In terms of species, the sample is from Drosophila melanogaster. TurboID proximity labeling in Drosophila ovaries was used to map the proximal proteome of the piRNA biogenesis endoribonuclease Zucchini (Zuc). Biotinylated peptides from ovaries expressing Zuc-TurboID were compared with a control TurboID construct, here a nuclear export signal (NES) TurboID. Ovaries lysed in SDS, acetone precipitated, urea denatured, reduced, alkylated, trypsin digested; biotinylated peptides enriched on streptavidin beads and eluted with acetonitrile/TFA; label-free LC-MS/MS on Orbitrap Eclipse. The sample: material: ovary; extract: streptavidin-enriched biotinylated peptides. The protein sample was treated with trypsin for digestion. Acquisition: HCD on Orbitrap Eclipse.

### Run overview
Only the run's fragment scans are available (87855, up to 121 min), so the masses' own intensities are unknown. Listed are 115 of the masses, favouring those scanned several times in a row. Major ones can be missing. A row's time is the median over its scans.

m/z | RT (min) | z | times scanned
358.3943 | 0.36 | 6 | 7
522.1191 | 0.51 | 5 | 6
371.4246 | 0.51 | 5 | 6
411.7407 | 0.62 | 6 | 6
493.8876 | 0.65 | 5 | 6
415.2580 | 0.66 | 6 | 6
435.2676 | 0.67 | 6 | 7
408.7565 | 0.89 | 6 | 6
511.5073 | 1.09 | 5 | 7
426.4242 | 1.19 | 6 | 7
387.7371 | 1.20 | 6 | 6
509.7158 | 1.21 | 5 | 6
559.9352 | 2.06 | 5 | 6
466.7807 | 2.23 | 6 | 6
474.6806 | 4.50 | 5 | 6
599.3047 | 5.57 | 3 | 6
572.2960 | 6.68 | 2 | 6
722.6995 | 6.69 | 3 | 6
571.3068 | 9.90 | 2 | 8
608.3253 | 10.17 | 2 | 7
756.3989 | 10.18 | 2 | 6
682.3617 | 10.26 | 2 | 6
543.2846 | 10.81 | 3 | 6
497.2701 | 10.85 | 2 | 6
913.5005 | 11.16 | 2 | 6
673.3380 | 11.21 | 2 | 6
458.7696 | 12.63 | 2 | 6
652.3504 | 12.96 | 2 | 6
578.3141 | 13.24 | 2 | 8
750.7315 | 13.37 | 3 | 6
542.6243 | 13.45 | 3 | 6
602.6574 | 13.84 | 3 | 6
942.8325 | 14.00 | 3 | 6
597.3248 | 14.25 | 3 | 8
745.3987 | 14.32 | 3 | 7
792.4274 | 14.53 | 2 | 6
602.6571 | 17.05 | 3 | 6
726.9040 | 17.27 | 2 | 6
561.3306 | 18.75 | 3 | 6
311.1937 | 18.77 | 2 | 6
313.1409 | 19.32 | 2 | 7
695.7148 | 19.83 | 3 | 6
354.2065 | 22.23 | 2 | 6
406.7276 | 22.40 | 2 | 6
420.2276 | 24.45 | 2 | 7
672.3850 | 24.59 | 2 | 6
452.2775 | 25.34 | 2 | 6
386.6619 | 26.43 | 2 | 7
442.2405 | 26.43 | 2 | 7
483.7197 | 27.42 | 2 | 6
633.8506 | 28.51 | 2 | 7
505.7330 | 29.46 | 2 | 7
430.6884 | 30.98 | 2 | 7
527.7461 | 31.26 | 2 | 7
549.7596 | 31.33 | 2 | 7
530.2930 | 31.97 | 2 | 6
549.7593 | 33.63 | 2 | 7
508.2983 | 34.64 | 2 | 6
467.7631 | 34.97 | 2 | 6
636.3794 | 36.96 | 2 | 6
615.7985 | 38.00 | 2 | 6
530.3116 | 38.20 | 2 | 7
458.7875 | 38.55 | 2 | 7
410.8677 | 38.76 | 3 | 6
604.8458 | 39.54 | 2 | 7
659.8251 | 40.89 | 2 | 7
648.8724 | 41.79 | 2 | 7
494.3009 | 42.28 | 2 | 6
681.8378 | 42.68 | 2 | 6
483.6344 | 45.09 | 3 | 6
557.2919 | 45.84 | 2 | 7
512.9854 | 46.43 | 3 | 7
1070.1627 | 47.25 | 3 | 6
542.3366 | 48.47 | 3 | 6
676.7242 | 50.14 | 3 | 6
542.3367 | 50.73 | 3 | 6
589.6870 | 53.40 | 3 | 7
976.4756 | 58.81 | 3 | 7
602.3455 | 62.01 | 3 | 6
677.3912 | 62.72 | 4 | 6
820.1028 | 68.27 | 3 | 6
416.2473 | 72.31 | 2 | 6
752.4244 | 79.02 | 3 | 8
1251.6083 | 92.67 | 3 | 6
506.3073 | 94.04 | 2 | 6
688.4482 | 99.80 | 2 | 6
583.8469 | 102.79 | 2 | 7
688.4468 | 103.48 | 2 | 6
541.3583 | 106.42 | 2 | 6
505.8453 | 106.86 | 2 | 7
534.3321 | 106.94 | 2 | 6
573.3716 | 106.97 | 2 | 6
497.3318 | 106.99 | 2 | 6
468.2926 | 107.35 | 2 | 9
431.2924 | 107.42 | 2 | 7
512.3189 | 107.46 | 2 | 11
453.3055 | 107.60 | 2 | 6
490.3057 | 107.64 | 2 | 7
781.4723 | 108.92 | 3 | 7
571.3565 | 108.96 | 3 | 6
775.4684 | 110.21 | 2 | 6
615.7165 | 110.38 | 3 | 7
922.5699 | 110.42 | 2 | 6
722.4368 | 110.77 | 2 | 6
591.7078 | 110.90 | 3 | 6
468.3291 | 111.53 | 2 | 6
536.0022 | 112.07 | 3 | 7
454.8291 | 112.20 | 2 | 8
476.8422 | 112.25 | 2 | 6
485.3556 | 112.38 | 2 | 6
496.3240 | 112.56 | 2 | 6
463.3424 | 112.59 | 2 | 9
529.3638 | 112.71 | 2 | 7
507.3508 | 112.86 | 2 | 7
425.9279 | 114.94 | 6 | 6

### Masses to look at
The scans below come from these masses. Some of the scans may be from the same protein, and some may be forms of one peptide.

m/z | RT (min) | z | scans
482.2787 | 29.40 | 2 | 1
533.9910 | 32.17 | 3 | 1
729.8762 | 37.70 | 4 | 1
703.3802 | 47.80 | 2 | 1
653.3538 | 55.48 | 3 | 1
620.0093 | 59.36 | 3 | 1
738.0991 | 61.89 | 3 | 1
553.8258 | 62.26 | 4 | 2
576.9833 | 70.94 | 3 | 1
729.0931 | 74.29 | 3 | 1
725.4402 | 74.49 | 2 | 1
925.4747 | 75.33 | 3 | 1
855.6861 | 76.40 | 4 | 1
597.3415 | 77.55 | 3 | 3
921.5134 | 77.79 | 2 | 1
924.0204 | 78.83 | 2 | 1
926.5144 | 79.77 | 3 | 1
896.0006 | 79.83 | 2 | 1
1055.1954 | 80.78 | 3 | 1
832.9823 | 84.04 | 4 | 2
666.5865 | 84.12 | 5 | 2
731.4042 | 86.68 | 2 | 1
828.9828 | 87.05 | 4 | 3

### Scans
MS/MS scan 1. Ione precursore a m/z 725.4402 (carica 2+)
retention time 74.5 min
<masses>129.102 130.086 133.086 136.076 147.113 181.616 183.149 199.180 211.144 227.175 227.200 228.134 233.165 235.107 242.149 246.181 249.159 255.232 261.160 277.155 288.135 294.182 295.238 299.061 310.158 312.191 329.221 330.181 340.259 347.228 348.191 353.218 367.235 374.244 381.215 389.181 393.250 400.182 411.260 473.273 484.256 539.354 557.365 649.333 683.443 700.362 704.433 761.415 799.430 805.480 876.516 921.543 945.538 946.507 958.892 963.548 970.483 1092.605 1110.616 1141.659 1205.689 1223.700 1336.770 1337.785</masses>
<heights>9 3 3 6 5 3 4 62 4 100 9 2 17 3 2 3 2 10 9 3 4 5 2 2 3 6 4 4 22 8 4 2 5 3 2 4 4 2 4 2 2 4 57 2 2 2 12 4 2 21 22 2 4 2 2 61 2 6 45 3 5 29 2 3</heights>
Ranked matches:
#1 ILLFSATFPLTVK (confident)
Labelled peaks: y1 147.11, y2 246.18, y3 347.23, y5 557.37, y6 704.43, y7 805.48, y8 876.52, y9 963.55, y10 1110.62, y11 1223.70, b2 227.18, b3 340.26, y1-H2O 129.10, y1-NH3 130.09, y3-H2O 329.22, y5-H2O 539.35, y9-H2O 945.54, y9-H2O++ 473.27, y10-H2O 1092.61, y11-H2O 1205.69, a2 199.18, internal PL-CO 183.15, internal PL 211.14, internal LF-CO 233.17, internal FS 235.11, internal LF 261.16, internal PLT-H2O 294.18, internal PLT 312.19, internal LFS-H2O 330.18, internal LFS 348.19, internal LLF 374.24, internal PLTV 411.26

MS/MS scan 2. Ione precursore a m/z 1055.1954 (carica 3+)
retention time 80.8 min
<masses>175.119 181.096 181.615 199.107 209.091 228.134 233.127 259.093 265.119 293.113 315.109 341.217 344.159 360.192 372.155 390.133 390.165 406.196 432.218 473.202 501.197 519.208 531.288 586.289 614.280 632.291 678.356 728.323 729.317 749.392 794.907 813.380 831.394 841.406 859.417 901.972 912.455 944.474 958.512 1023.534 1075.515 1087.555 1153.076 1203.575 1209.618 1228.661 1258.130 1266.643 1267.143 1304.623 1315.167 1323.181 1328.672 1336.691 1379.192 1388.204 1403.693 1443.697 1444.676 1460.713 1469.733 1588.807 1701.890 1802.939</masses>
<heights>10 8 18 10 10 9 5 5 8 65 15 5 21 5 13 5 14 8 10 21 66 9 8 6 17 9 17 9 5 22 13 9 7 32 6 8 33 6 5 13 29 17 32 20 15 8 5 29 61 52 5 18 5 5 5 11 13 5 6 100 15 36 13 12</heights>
Ranked matches:
#1 EPYEINLMEELTLKGVTQYYAFVQER (confident)
Labelled peaks: y1 175.12, y3 432.22, y4 531.29, y5 678.36, y6 749.39, y7 912.46, y8 1075.52, y9 1203.58, y10 1304.62, y11 1403.69, y12 1460.71, y13 1588.81, y13++ 794.91, y14 1701.89, y15 1802.94, y15++ 901.97, y16++ 958.51, y18++ 1087.56, y19++ 1153.08, y20++ 1209.62, y21++ 1266.64, y22++ 1323.18, b3 390.17, b4 519.21, b5 632.29, b7 859.42, y12-NH3 1443.70, y21-NH3++ 1258.13, y23-NH3++ 1379.19, b2-H2O 209.09, b3-H2O 372.16, b4-H2O 501.20, b5-H2O 614.28, b6-H2O 728.32, b7-H2O 841.41, a2 199.11, internal IN 228.13, internal EE 259.09, internal YE-CO 265.12, internal YE 293.11, internal INL 341.22, internal MEE 390.13, internal YEI 406.20, y21++ iso1 1267.14

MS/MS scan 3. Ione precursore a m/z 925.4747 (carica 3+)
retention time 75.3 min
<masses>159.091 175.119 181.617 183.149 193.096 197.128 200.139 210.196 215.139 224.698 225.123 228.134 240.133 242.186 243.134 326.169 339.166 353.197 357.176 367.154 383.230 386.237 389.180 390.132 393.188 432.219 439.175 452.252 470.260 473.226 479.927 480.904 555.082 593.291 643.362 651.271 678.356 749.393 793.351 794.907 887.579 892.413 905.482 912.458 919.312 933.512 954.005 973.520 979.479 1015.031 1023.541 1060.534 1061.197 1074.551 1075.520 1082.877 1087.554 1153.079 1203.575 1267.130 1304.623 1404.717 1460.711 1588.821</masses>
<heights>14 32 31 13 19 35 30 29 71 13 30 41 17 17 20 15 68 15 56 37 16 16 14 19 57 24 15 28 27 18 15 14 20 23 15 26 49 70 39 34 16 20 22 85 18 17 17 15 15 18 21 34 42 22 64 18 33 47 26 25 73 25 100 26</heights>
Relative to scan 2, the neutral mass is about 389.16 Da lighter. The peaks in common include that scan's y8, y9, y10, y12, y13, y13++, y18++ and y19++. Moved by the same mass: that scan's b5 to 243.13 (b2 here), b7 to 470.26 (b4 here).
Ranked matches:
#1 EINLMEELTLKGVTQYYAFVQER (confident)
Labelled peaks: y1 175.12, y3 432.22, y5 678.36, y6 749.39, y7 912.46, y8 1075.52, y9 1203.58, y10 1304.62, y12 1460.71, y13 1588.82, y13++ 794.91, y18++ 1087.55, y19++ 1153.08, b2 243.13, b3 357.18, b4 470.26, y9-H2O++ 593.29, b2-H2O 225.12, b3-H2O 339.17, b4-H2O 452.25, a2 215.14, internal IN-CO 200.14, internal IN 228.13, internal LK 242.19, internal KGVT 386.24, internal MEE 390.13, internal EELT 473.23

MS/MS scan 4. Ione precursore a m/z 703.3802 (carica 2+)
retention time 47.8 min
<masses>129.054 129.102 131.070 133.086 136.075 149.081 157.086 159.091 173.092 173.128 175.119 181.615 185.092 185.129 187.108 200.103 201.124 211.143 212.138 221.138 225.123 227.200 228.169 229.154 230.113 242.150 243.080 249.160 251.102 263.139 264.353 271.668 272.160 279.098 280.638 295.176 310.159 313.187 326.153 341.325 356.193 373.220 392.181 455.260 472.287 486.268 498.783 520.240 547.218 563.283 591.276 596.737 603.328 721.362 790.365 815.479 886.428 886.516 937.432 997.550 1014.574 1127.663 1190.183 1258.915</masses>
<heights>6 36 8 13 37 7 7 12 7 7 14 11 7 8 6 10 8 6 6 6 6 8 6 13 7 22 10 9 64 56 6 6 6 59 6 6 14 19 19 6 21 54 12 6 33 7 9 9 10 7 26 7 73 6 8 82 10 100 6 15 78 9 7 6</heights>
Ranked matches:
#1 DYIQALVMVPTR (confident)
Labelled peaks: y1 175.12, y3 373.22, y4 472.29, y5 603.33, y7 815.48, y8 886.52, y9 1014.57, y10 1127.66, b2 279.10, b3 392.18, b4 520.24, b5 591.28, y3-NH3 356.19, y4-NH3 455.26, y9-NH3 997.55, y9-H2O++ 498.78, a2 251.10, a5 563.28, internal AL 185.13, internal QA 200.10, internal IQ 242.15, internal IQA 313.19, imm. Y 136.08

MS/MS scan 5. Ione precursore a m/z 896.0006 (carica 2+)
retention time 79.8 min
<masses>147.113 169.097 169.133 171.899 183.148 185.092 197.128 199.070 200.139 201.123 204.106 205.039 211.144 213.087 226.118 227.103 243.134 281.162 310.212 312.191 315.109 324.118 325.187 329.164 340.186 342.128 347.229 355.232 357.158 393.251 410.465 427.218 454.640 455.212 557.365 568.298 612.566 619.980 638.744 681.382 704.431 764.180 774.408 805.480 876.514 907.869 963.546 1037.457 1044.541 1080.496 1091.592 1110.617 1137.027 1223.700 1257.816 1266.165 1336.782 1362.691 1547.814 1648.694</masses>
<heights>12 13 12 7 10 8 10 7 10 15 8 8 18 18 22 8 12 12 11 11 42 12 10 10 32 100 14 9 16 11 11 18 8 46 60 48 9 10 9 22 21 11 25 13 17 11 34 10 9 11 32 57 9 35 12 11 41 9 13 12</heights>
Compared with scan 1, the neutral mass is about 341.12 Da heavier. The peaks in common include scan 1's y3, y5, y6, y7, y8, y9, y10 and y11. Moved by the same mass: that scan's b2 to 568.30 (b5 here), b3 to 681.38 (b6 here).
Ranked matches:
#1 DPQ(deam)ILLFSATFPLTVK (confident)
Labelled peaks: y1 147.11, y3 347.23, y5 557.37, y6 704.43, y7 805.48, y8 876.51, y9 963.55, y10 1110.62, y11 1223.70, y12 1336.78, b2 213.09, b3 342.13, b4 455.21, b5 568.30, b6 681.38, b3-H2O 324.12, a2 185.09, a4 427.22, internal PL-CO 183.15, internal TV 201.12, internal PL 211.14, internal PQ(deam) 227.10, internal Q(deam)I 243.13, internal PLT 312.19, internal PQ(deam)I 340.19

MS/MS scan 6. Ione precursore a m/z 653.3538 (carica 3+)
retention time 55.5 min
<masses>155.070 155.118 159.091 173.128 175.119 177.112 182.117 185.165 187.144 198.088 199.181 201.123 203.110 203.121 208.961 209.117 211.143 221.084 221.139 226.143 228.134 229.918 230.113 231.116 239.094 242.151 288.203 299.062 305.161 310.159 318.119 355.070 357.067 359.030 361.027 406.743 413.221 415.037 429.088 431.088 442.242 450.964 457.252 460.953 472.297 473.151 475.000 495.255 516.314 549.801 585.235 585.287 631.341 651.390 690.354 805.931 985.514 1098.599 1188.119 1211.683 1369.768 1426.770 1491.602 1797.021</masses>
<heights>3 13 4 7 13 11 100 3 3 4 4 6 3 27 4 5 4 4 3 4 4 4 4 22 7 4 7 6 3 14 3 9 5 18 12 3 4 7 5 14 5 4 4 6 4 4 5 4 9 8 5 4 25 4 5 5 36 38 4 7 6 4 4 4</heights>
Ranked matches:
#1 VMVTTGGTILK(bio)DDILR (probable)
Labelled peaks: y1 175.12, y2 288.20, y4 516.31, y5 631.34, y6 985.51, y7 1098.60, y7++ 549.80, y8 1211.68, y11 1426.77, b2 231.12, y13-H2O++ 805.93, b4-H2O 413.22, a2 203.12, internal K(bio)DD 585.24

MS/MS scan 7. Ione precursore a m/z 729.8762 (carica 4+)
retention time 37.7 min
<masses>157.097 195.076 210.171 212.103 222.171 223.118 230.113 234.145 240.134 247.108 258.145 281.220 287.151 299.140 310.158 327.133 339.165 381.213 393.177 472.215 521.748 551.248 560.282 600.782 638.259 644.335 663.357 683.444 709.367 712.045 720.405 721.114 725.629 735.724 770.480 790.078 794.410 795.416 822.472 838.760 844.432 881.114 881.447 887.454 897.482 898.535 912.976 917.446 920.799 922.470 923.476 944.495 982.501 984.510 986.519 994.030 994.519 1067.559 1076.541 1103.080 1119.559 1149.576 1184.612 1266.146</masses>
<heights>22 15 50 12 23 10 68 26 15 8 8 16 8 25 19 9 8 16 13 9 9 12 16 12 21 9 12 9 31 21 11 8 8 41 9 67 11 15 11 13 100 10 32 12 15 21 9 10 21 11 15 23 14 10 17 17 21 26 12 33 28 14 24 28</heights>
Ranked matches:
#1 GVTQYYAFVQERQKVHC(cam)LNTLFSK (confident)
Labelled peaks: y2 234.15, y3 381.21, y7 822.47, y8 982.50, y9 1119.56, y9++ 560.28, y15++ 944.50, y16++ 994.03, y17++ 1067.56, y17+++ 712.05, y18++ 1103.08, y18+++ 735.72, y19++ 1184.61, y19+++ 790.08, y20++ 1266.15, y20+++ 844.43, y22+++ 920.80, b2 157.10, b3 258.15, b3-H2O 240.13, internal TQ-H2O 212.10, internal TQ 230.11, internal YY-CO 299.14, internal YY 327.13, internal TQY 393.18

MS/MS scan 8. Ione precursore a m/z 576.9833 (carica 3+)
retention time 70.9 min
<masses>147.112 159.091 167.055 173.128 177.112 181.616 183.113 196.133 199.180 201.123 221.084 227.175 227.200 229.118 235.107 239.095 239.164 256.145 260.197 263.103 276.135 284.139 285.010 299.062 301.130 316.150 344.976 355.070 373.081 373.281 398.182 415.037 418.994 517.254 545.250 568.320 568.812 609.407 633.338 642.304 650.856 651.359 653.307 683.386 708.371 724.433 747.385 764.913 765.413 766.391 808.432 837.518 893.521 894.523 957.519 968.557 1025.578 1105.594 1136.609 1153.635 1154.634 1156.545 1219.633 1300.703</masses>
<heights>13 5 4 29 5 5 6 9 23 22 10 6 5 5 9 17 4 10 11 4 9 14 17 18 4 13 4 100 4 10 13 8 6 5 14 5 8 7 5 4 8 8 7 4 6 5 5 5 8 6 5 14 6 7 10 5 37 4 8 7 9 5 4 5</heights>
Ranked matches:
#1 LSLDFQGMLDHVILK (confident)
Labelled peaks: y1 147.11, y2 260.20, y3 373.28, y5 609.41, y6 724.43, y7 837.52, y8 968.56, y9 1025.58, y10 1153.64, y11 1300.70, y11++ 650.86, y12++ 708.37, y13++ 764.91, y14++ 808.43, b2 201.12, y10-NH3 1136.61, y10-H2O++ 568.32, y10-NH3++ 568.81, b2-H2O 183.11, a2 173.13, internal SLD 316.15, y11++ iso1 651.36, y13++ iso1 765.41, y10 iso1 1154.63

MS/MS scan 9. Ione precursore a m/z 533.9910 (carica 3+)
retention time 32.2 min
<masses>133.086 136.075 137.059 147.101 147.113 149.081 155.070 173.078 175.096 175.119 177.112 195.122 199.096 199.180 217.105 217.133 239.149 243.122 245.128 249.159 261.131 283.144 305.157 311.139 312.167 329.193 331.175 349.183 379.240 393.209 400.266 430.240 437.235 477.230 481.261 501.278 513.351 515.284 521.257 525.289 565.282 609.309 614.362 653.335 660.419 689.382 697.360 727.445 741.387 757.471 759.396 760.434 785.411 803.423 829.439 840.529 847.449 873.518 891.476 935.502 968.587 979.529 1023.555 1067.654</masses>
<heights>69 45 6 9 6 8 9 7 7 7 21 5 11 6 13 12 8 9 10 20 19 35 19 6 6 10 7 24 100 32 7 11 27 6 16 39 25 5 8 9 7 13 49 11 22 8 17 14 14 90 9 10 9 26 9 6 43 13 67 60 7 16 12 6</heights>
Ranked matches:
#1 IYQKVQLIIATPGR (confident)
Labelled peaks: y1 175.12, y3 329.19, y4 430.24, y5 501.28, y6 614.36, y7 727.45, y8 840.53, y9 968.59, y10 1067.65, b6 760.43, b7 873.52, y3-NH3 312.17, a2 249.16, imm. Y 136.08

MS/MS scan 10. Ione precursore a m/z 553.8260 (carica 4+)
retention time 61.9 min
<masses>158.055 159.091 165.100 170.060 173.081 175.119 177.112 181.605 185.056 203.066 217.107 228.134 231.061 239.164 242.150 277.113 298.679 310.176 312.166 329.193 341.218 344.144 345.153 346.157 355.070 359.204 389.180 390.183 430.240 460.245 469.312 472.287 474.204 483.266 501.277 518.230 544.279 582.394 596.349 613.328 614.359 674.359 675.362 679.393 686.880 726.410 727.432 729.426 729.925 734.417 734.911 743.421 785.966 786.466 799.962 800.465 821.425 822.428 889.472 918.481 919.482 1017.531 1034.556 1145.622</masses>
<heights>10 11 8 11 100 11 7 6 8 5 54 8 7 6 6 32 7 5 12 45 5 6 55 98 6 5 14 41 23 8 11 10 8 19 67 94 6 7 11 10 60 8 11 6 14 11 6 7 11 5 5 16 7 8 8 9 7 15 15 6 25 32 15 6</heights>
Compared with scan 9, this peptide measures about 612.32 Da heavier. Shared peaks include scan 9's y1, y3, y4, y5 and y6.
Ranked matches:
#1 DDILRIYQKVQLIIATPGR (confident)
Labelled peaks: y1 175.12, y3 329.19, y3++ 165.10, y4 430.24, y5 501.28, y6 614.36, b2 231.06, b3 344.14, b5 613.33, b6 726.41, b7 889.47, b8 1017.53, b9 1145.62, b11++ 686.88, b12++ 743.42, b13++ 799.96, y3-NH3 312.17, y5-H2O 483.27, y6-H2O 596.35, y6-H2O++ 298.68, b12-H2O++ 734.42, b12-NH3++ 734.91, a2 203.07, internal VQL 341.22, internal KVQL 469.31, b13++ iso1 800.47

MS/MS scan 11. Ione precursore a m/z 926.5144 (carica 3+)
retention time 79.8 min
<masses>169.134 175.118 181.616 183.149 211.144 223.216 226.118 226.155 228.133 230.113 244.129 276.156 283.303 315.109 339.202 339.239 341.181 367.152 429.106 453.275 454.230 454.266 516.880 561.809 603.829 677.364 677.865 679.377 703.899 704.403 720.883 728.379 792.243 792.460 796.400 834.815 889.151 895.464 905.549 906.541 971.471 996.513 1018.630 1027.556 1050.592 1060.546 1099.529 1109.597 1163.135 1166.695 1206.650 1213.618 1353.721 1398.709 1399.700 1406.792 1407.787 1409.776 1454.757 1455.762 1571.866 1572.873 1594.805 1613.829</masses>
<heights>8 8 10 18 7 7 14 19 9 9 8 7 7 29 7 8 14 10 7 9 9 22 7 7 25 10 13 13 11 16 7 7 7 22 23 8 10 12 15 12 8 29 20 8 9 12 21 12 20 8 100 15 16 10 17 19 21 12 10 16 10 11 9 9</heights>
Ranked matches:
#1 LPKDPQILLFSATFPLTVKNFMEK (confident)
Labelled peaks: y2 276.16, y6 796.40, y7 895.46, y8 996.51, y9 1109.60, y10 1206.65, y10++ 603.83, y11 1353.72, y11++ 677.36, y12 1454.76, b2 211.14, b3 339.24, b4 454.27, b6 679.38, b7 792.46, b8 905.55, b8++ 453.28, b9 1018.63, b14 1571.87, b13-H2O 1406.79, b13-NH3 1407.79, b13-H2O++ 703.90, b13-NH3++ 704.40, a2 183.15, internal PQ 226.12, internal PK 226.16, internal KD 244.13, internal PQI 339.20, internal PKD 341.18, internal DPQI 454.23, y11++ iso1 677.87, y12 iso1 1455.76, b14 iso1 1572.87

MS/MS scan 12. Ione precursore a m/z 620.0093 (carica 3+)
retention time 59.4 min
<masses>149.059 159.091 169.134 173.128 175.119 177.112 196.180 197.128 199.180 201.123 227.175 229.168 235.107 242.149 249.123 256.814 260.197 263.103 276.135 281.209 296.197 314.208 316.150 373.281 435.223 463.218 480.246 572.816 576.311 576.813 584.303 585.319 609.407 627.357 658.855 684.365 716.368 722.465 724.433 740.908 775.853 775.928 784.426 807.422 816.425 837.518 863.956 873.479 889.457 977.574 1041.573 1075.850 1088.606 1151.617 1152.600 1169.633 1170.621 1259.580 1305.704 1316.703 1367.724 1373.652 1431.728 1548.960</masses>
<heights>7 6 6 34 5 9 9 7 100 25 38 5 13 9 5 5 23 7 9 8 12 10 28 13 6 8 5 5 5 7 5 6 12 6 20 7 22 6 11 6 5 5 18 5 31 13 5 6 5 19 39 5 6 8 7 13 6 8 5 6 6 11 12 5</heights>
Relative to scan 8, this peptide measures about 129.08 Da heavier. The peaks in common include scan 8's y2, y3, y5, y6 and y7.
Ranked matches:
#1 LLSLDFQGM(ox)LDHVILK (confident)
Labelled peaks: y2 260.20, y3 373.28, y5 609.41, y6 724.43, y7 837.52, y9 1041.57, y10 1169.63, y10++ 585.32, y11 1316.70, y11++ 658.86, y12 1431.73, y12++ 716.37, y14++ 816.43, b2 227.18, b3 314.21, y9-CH4SO 977.57, y10-H2O 1151.62, y10-NH3 1152.60, y10-H2O++ 576.31, y10-NH3++ 576.81, y12-CH4SO 1367.72, y12-CH4SO++ 684.37, y14-CH4SO++ 784.43, y14-H2O++ 807.42, y15-H2O++ 863.96, b3-H2O 296.20, a2 199.18, internal LS-CO 173.13, internal LS 201.12, internal DF-CO 235.11, internal DF 263.10, internal FQ 276.14, internal SLD 316.15, internal SLDF 463.22

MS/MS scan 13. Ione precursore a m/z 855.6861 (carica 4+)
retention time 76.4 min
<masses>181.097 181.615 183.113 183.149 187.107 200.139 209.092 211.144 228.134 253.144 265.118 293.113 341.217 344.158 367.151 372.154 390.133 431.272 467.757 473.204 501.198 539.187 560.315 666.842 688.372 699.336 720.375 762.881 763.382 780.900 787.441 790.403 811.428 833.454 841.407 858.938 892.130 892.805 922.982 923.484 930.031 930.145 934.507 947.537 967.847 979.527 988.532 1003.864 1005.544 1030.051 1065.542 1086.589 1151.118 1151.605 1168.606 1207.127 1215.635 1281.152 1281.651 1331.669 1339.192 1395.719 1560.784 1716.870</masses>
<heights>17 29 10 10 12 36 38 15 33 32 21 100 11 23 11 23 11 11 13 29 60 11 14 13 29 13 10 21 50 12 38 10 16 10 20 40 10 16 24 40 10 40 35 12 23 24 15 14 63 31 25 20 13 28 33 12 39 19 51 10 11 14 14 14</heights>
Against scan 2, the neutral mass is about 256.15 Da heavier. Shifted by that mass: scan 2's y1 to 431.27 (y3 here), y3 to 688.37 (y5 here), y4 to 787.44 (y6 here), y5 to 934.51 (y7 here), y6 to 1005.54 (y8 here).
Ranked matches:
#1 EPYEINLMEELTLKGVTQYYAFVQERQK (confident)
Labelled peaks: y3 431.27, y4 560.32, y5 688.37, y6 787.44, y7 934.51, y7++ 467.76, y8 1005.54, y9 1168.61, y10 1331.67, y12 1560.78, y12++ 780.90, y14 1716.87, y14++ 858.94, y15++ 922.98, y16++ 979.53, y17++ 1030.05, y18++ 1086.59, y19++ 1151.12, y20++ 1215.64, y21++ 1281.15, y22+++ 892.13, y23+++ 930.15, y24+++ 967.85, y8-NH3 988.53, y20-NH3++ 1207.13, b2-H2O 209.09, b3-H2O 372.15, b4-H2O 501.20, b7-H2O 841.41, internal IN-CO 200.14, internal IN 228.13, internal YE-CO 265.12, internal YE 293.11, internal INL 341.22, internal MEE 390.13, y15++ iso1 923.48, y21++ iso1 1281.65

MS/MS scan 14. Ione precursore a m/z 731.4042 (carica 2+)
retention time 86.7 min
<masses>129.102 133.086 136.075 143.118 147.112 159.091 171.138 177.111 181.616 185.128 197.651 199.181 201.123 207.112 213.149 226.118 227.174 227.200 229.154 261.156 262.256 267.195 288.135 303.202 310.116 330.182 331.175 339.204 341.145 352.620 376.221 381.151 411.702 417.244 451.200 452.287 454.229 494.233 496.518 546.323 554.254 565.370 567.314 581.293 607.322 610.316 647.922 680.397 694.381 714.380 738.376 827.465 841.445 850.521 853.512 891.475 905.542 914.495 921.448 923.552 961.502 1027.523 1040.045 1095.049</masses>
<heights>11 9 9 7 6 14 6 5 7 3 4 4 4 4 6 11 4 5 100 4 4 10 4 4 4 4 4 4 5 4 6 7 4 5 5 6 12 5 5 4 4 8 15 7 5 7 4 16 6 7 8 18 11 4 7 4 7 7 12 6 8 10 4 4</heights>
Ranked matches:
#1 DPQILLFSATFPL (confident)
Labelled peaks: y2 229.15, y3 376.22, b3 341.15, b4 454.23, b5 567.31, b6 680.40, b7 827.47, b8 914.50, internal PQI 339.20, internal PQIL 452.29, internal PQILL 565.37

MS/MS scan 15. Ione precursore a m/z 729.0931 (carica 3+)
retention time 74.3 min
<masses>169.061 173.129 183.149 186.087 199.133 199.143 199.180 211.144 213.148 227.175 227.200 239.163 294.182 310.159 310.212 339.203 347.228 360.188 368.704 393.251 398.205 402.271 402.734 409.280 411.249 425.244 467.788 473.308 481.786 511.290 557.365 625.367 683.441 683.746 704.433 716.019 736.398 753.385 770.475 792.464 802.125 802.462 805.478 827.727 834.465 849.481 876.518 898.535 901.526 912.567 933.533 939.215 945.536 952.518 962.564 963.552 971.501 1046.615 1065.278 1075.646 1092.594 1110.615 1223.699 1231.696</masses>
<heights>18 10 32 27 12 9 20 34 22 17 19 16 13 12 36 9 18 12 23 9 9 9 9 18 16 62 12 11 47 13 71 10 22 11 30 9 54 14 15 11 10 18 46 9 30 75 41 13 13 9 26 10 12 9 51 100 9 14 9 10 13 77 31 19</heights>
Compared with scan 1, the neutral mass is about 735.39 Da heavier. The peaks in common include scan 1's y3, y5, y6, y7, y8, y9, y10 and y11. Moved by the same mass: that scan's b2 to 962.56 (b8 here), b3 to 1075.65 (b9 here).
Ranked matches:
#1 LPK(cam)DPQILLFSATFPLTVK (possible)
#2 (cam)-LPKDPQILLFSATFPLTVK (unlikely)
#3 LPKD(cam)PQILLFSATFPLTVK (unlikely)
The doubt is over which residue is modified.
Labelled peaks, assuming the first: y3 347.23, y5 557.37, y6 704.43, y7 805.48, y8 876.52, y9 963.55, y10 1110.62, y11 1223.70, b2 211.14, b4 511.29, b6 736.40, b6++ 368.70, b7 849.48, b7++ 425.24, b8 962.56, b8++ 481.79, b9 1075.65, b6-NH3++ 360.19, b8-NH3 945.54, a2 183.15, internal IL-CO 199.18, internal IL 227.18, internal PQI 339.20, internal PK(cam)D 398.21

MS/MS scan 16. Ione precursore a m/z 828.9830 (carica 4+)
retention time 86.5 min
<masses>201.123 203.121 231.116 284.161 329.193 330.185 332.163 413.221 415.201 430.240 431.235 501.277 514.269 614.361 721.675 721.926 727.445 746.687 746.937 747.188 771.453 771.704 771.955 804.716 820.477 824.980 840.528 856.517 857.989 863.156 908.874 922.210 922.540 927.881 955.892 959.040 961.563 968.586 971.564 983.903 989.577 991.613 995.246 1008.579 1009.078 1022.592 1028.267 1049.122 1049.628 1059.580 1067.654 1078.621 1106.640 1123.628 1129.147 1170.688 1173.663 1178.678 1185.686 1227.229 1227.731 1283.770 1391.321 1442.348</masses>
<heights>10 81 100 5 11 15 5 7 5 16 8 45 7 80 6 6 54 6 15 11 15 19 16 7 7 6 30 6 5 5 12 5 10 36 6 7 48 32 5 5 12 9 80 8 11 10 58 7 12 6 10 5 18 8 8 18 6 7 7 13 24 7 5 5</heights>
Compared with scan 10, the neutral mass is about 1100.63 Da heavier. Shared peaks include that scan's y3, y4, y5 and y6.
Ranked matches:
#1 VMVTTGGTILKDDILRIYQKVQLIIATPGR (confident)
Labelled peaks: y3 329.19, y4 430.24, y5 501.28, y6 614.36, y7 727.45, y8 840.53, y9 968.59, y10 1067.65, y17++ 991.61, y18++ 1049.12, y19++ 1106.64, y20++ 1170.69, y21++ 1227.23, y22++ 1283.77, y24+++ 908.87, y25++ 1391.32, y25+++ 927.88, y26+++ 961.56, y27+++ 995.25, y27++++ 746.69, y28+++ 1028.27, y28++++ 771.45, b2 231.12, b3 330.19, b4 431.24, b19++ 1059.58, b20++ 1123.63, b26++ 1442.35, b4-H2O 413.22, b5-H2O 514.27, a2 203.12, internal VT 201.12, internal MVT 332.16, y27++++ iso1 746.94, y27++++ iso2 747.19, y28++++ iso1 771.70, y28++++ iso2 771.96, y18++ iso1 1049.63, y21++ iso1 1227.73

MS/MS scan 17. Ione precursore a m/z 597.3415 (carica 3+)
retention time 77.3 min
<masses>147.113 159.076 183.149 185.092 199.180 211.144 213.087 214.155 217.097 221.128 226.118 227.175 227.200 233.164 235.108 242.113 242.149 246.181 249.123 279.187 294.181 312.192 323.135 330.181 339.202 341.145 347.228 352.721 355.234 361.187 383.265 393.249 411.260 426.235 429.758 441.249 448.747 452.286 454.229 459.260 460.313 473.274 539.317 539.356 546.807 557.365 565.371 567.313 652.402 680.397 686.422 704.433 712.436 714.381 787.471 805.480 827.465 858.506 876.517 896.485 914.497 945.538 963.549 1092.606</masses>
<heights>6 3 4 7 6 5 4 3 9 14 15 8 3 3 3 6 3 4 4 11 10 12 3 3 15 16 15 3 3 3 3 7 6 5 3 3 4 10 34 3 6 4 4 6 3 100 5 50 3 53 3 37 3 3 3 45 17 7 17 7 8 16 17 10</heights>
Compared with scan 5, this peptide measures about 0.98 Da lighter. Shared peaks include that scan's b2, y1, y3, y5, y6, y7, y8 and y9. Moved by the same mass: scan 5's b3 to 341.15, b4 to 454.23, b5 to 567.31, b6 to 680.40.
Ranked matches:
#1 DPQILLFSATFPLTVK (confident)
Labelled peaks: y1 147.11, y2 246.18, y3 347.23, y4 460.31, y5 557.37, y5++ 279.19, y6 704.43, y6++ 352.72, y7 805.48, y8 876.52, y9 963.55, b2 213.09, b3 341.15, b4 454.23, b5 567.31, b6 680.40, b7 827.47, b8 914.50, y5-H2O 539.36, y6-H2O 686.42, y7-H2O 787.47, y8-H2O 858.51, y8-H2O++ 429.76, y9-H2O 945.54, y9-H2O++ 473.27, y10-H2O 1092.61, y10-H2O++ 546.81, b3-H2O 323.14, b8-H2O 896.49, a2 185.09, a4 426.24, a5 539.32, a6 652.40, internal SA 159.08, internal PL-CO 183.15, internal IL-CO 199.18, internal PL 211.14, internal QI-CO 214.16, internal FS-H2O 217.10, internal TF-CO 221.13, internal PQ 226.12, internal IL 227.18, internal FS 235.11, internal QI 242.15, internal TF 249.12, internal PLT-H2O 294.18, internal PLT 312.19, internal PQI 339.20, internal QIL 355.23, internal PLTV 411.26, internal PQIL 452.29, internal TFPL 459.26, internal PQILL 565.37, internal PQILLF 712.44

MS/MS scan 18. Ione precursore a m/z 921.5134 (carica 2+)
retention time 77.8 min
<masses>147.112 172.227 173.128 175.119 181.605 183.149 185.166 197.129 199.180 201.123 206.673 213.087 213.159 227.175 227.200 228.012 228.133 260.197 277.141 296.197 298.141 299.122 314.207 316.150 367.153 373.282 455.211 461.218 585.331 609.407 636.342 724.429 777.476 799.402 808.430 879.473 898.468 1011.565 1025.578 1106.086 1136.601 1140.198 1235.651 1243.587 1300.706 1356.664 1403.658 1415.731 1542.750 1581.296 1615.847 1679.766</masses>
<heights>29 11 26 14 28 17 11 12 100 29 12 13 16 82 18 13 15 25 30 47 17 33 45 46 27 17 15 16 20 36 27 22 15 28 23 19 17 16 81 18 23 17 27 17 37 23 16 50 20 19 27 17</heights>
Compared with scan 12, the neutral mass is about 15.99 Da lighter. The peaks in common include scan 12's b2, b3, y2, y3, y5 and y6. Shifted by that mass, divided by the ion's charge: that scan's y9 to 1025.58, y11 to 1300.71, y12 to 1415.73, y14++ to 808.43.
Ranked matches:
#1 LLSLDFQGMLDHVILK (confident)
Labelled peaks: y1 147.11, y2 260.20, y3 373.28, y5 609.41, y6 724.43, y9 1025.58, y11 1300.71, y12 1415.73, y14 1615.85, y14++ 808.43, b2 227.18, b3 314.21, y10-NH3 1136.60, b3-H2O 296.20, a2 199.18, internal LS-CO 173.13, internal VI-CO 185.17, internal LS 201.12, internal VI 213.16, internal SLD-H2O 298.14, internal SLD 316.15

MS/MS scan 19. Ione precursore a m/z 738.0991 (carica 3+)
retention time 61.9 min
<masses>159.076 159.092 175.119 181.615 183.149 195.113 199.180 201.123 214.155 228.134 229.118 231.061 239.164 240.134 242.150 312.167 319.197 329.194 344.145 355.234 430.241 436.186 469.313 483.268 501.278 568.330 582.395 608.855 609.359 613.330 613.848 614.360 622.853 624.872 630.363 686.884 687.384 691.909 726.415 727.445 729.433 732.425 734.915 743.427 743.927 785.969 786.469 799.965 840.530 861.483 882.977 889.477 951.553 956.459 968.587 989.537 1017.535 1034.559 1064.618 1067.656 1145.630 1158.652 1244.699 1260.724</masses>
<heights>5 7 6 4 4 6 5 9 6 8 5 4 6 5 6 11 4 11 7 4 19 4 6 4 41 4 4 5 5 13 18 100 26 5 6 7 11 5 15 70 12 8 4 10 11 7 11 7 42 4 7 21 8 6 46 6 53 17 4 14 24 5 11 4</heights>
The same neutral mass as scan 10, in a different charge state and at about the same time. Shared peaks include that scan's b11++, b12++, b13++, y1, y3, y4, y5 and y6.
Ranked matches:
#1 DDILRIYQKVQLIIATPGR (confident)
Labelled peaks: y1 175.12, y3 329.19, y4 430.24, y5 501.28, y6 614.36, y7 727.45, y8 840.53, y9 968.59, y10 1067.66, b2 231.06, b3 344.15, b5 613.33, b6 726.42, b7 889.48, b8 1017.54, b9 1145.63, b10 1244.70, b10++ 622.85, b11++ 686.88, b12++ 743.43, b13++ 799.97, y3-NH3 312.17, y5-H2O 483.27, y9-NH3 951.55, b10-H2O++ 613.85, b12-NH3++ 734.92, a7 861.48, a8 989.54, parent-NH3+++ 732.43, internal DI-CO 201.12, internal QL-CO 214.16, internal VQ 228.13, internal DI 229.12, internal QL 242.15, internal QLI 355.23, internal KVQL 469.31, b11++ iso1 687.38, b12++ iso1 743.93

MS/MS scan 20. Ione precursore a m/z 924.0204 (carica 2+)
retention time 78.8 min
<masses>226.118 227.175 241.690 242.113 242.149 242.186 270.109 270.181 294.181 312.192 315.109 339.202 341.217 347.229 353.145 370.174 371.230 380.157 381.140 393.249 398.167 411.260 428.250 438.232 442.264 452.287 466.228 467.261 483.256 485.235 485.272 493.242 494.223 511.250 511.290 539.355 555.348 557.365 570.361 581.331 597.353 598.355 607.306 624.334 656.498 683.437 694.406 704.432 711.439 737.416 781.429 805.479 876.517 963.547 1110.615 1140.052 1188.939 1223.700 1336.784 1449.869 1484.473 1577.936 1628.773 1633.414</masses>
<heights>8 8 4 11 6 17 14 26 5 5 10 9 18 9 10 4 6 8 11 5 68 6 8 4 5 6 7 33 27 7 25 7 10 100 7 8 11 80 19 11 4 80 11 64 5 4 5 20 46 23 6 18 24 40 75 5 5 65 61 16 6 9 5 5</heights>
Against scan 17, the neutral mass is about 57.02 Da heavier. Shared peaks include that scan's y3, y5, y6, y7, y8 and y9. Moved by the same mass: that scan's b2 to 270.11, b3 to 398.17, b4 to 511.25, b5 to 624.33, b6 to 737.42.
Ranked matches:
#1 (cam)-DPQILLFSATFPLTVK (possible)
#2 D(cam)PQILLFSATFPLTVK (unlikely)
The doubt is over which residue is modified.
Labelled peaks, assuming the first: y3 347.23, y5 557.37, y6 704.43, y7 805.48, y8 876.52, y9 963.55, y10 1110.62, y11 1223.70, y12 1336.78, y13 1449.87, y14 1577.94, b2 270.11, b3 398.17, b4 511.25, b5 624.33, b6 737.42, y5-H2O 539.36, b3-H2O 380.16, b3-NH3 381.14, b4-H2O 493.24, b4-NH3 494.22, b5-NH3 607.31, a2 242.11, a3 370.17, a4 483.26, internal PQ 226.12, internal IL 227.18, internal QI 242.15, internal PLT-H2O 294.18, internal PLT 312.19, internal PQI 339.20, internal PLTV 411.26, internal PQIL 452.29

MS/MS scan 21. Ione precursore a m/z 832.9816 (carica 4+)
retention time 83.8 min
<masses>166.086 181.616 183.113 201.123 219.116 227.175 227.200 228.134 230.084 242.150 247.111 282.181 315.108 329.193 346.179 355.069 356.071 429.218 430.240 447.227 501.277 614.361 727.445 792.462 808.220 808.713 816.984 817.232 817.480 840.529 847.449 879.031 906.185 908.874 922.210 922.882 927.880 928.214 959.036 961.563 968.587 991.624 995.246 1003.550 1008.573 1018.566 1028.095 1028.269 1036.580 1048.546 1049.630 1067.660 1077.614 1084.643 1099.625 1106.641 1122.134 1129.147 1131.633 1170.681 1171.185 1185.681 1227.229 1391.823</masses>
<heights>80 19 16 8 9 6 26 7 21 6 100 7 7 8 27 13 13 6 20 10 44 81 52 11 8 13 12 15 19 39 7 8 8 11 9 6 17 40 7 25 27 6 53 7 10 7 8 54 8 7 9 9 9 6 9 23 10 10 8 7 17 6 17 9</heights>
Against scan 16, this peptide measures about 15.99 Da heavier. The peaks in common include that scan's y19++, y20++, y21++, y24+++, y25+++, y26+++, y27+++ and y28+++. Shifted by that mass, divided by the ion's charge: scan 16's b2 to 247.11, b3 to 346.18, b4 to 447.23, b20++ to 1131.63.
Ranked matches:
#1 VM(ox)VTTGGTILKDDILRIYQKVQLIIATPGR (confident)
Labelled peaks: y3 329.19, y4 430.24, y5 501.28, y6 614.36, y7 727.45, y8 840.53, y9 968.59, y10 1067.66, y17++ 991.62, y19++ 1106.64, y20++ 1170.68, y21++ 1227.23, y24+++ 908.87, y25+++ 927.88, y26+++ 961.56, y27+++ 995.25, y28+++ 1028.27, b2 247.11, b3 346.18, b4 447.23, b18++ 1003.55, b20++ 1131.63, b2-CH4SO 183.11, b3-CH4SO 282.18, b4-H2O 429.22, b11-H2O 1099.63, a2 219.12, parent-CH4SO++++ 816.98, internal VT 201.12, internal IL 227.18, internal VQ 228.13, internal QL 242.15, parent-CH4SO++++ iso1 817.23, parent-CH4SO++++ iso2 817.48, y25+++ iso1 928.21, y20++ iso1 1171.19

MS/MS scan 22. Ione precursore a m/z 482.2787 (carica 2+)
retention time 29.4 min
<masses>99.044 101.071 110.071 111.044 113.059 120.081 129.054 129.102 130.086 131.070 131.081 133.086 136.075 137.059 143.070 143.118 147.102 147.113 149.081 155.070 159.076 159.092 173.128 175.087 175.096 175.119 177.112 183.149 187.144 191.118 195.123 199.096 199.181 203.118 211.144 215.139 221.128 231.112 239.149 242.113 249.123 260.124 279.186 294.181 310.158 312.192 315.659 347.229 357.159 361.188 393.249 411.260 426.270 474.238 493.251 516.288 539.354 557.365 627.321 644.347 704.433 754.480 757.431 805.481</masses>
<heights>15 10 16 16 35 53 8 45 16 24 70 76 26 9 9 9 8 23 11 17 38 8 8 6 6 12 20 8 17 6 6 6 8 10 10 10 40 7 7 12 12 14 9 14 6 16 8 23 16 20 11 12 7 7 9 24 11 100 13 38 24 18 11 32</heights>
Relative to scan 1, the neutral mass is about 486.32 Da lighter. Recurring here: that scan's y1, y3, y5, y6 and y7.
Ranked matches:
#1 SATFPLTVK (confident)
Labelled peaks: y1 147.11, y3 347.23, y5 557.37, y5++ 279.19, y6 704.43, y7 805.48, b2 159.08, b3 260.12, y1-H2O 129.10, y1-NH3 130.09, y5-H2O 539.35, b3-H2O 242.11, a2 131.08, internal PLT-H2O 294.18, internal PLT 312.19, internal PLTV 411.26, imm. F 120.08

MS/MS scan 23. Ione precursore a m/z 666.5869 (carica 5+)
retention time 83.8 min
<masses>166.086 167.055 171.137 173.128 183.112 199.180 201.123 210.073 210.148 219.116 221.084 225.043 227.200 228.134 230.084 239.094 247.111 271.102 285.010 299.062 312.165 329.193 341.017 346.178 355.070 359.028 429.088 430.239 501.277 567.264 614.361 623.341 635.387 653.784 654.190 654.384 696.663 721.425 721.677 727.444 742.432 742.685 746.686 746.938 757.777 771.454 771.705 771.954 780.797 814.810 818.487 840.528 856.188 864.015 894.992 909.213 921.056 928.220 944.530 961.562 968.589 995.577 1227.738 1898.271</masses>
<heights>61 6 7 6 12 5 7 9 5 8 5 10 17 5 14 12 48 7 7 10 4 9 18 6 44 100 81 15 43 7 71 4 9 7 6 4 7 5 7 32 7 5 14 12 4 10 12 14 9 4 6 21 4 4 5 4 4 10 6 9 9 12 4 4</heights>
The same neutral mass as scan 21, in a different charge state and at about the same time. Recurring here: scan 21's y3, y4, y5, y6, y7, y8, y9 and y26+++.
Ranked matches:
#1 VM(ox)VTTGGTILKDDILRIYQKVQLIIATPGR (probable)
Labelled peaks: y3 329.19, y4 430.24, y5 501.28, y6 614.36, y7 727.44, y8 840.53, y9 968.59, y20+++ 780.80, y21+++ 818.49, y22+++ 856.19, y26+++ 961.56, b2 247.11, b3 346.18, y3-NH3 312.17, b2-CH4SO 183.11, a2 219.12, parent-CH4SO^5 653.78

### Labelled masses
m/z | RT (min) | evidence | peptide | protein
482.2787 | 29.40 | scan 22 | SATFPLTVK | me31B
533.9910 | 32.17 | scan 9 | IYQKVQLIIATPGR | me31B
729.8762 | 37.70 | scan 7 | GVTQYYAFVQERQKVHC(cam)LNTLFSK | me31B
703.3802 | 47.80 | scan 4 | DYIQALVMVPTR | me31B
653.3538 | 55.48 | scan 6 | VMVTTGGTILK(bio)DDILR | me31B
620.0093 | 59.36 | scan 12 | LLSLDFQGM(ox)LDHVILK | me31B
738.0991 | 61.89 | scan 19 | DDILRIYQKVQLIIATPGR | me31B
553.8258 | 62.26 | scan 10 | DDILRIYQKVQLIIATPGR | me31B
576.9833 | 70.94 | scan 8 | LSLDFQGMLDHVILK | me31B
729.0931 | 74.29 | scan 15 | LPK(cam)DPQILLFSATFPLTVK (uncertain) | me31B, if the peptide is right
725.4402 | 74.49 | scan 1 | ILLFSATFPLTVK | me31B
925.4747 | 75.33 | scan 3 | EINLMEELTLKGVTQYYAFVQER | me31B
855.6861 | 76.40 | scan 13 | EPYEINLMEELTLKGVTQYYAFVQERQK | me31B
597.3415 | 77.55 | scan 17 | DPQILLFSATFPLTVK | me31B
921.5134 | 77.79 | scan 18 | LLSLDFQGMLDHVILK | me31B
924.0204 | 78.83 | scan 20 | (cam)-DPQILLFSATFPLTVK (uncertain) | me31B, if the peptide is right
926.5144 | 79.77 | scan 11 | LPKDPQILLFSATFPLTVKNFMEK | me31B
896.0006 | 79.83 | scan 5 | DPQ(deam)ILLFSATFPLTVK | me31B
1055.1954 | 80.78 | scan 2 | EPYEINLMEELTLKGVTQYYAFVQER | me31B
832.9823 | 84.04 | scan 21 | VM(ox)VTTGGTILKDDILRIYQKVQLIIATPGR | me31B
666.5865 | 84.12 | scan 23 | VM(ox)VTTGGTILKDDILRIYQKVQLIIATPGR | me31B
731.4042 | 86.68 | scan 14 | DPQILLFSATFPL | me31B
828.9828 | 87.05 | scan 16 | VMVTTGGTILKDDILRIYQKVQLIIATPGR | me31B

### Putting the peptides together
- Scans 1, 2, 3, 4, 5, 6, 7, 8, 9, 10, 11, 12, 13, 14, 16, 17, 18, 19, 21, 22 and 23: 16 peptides of ATP-dependent RNA helicase me31b (me31B, P23128). These scans cover residues 125-136, 157-186, 212-251 and 255-292 of its 459 residues. Scans 15 and 20 may belong here too.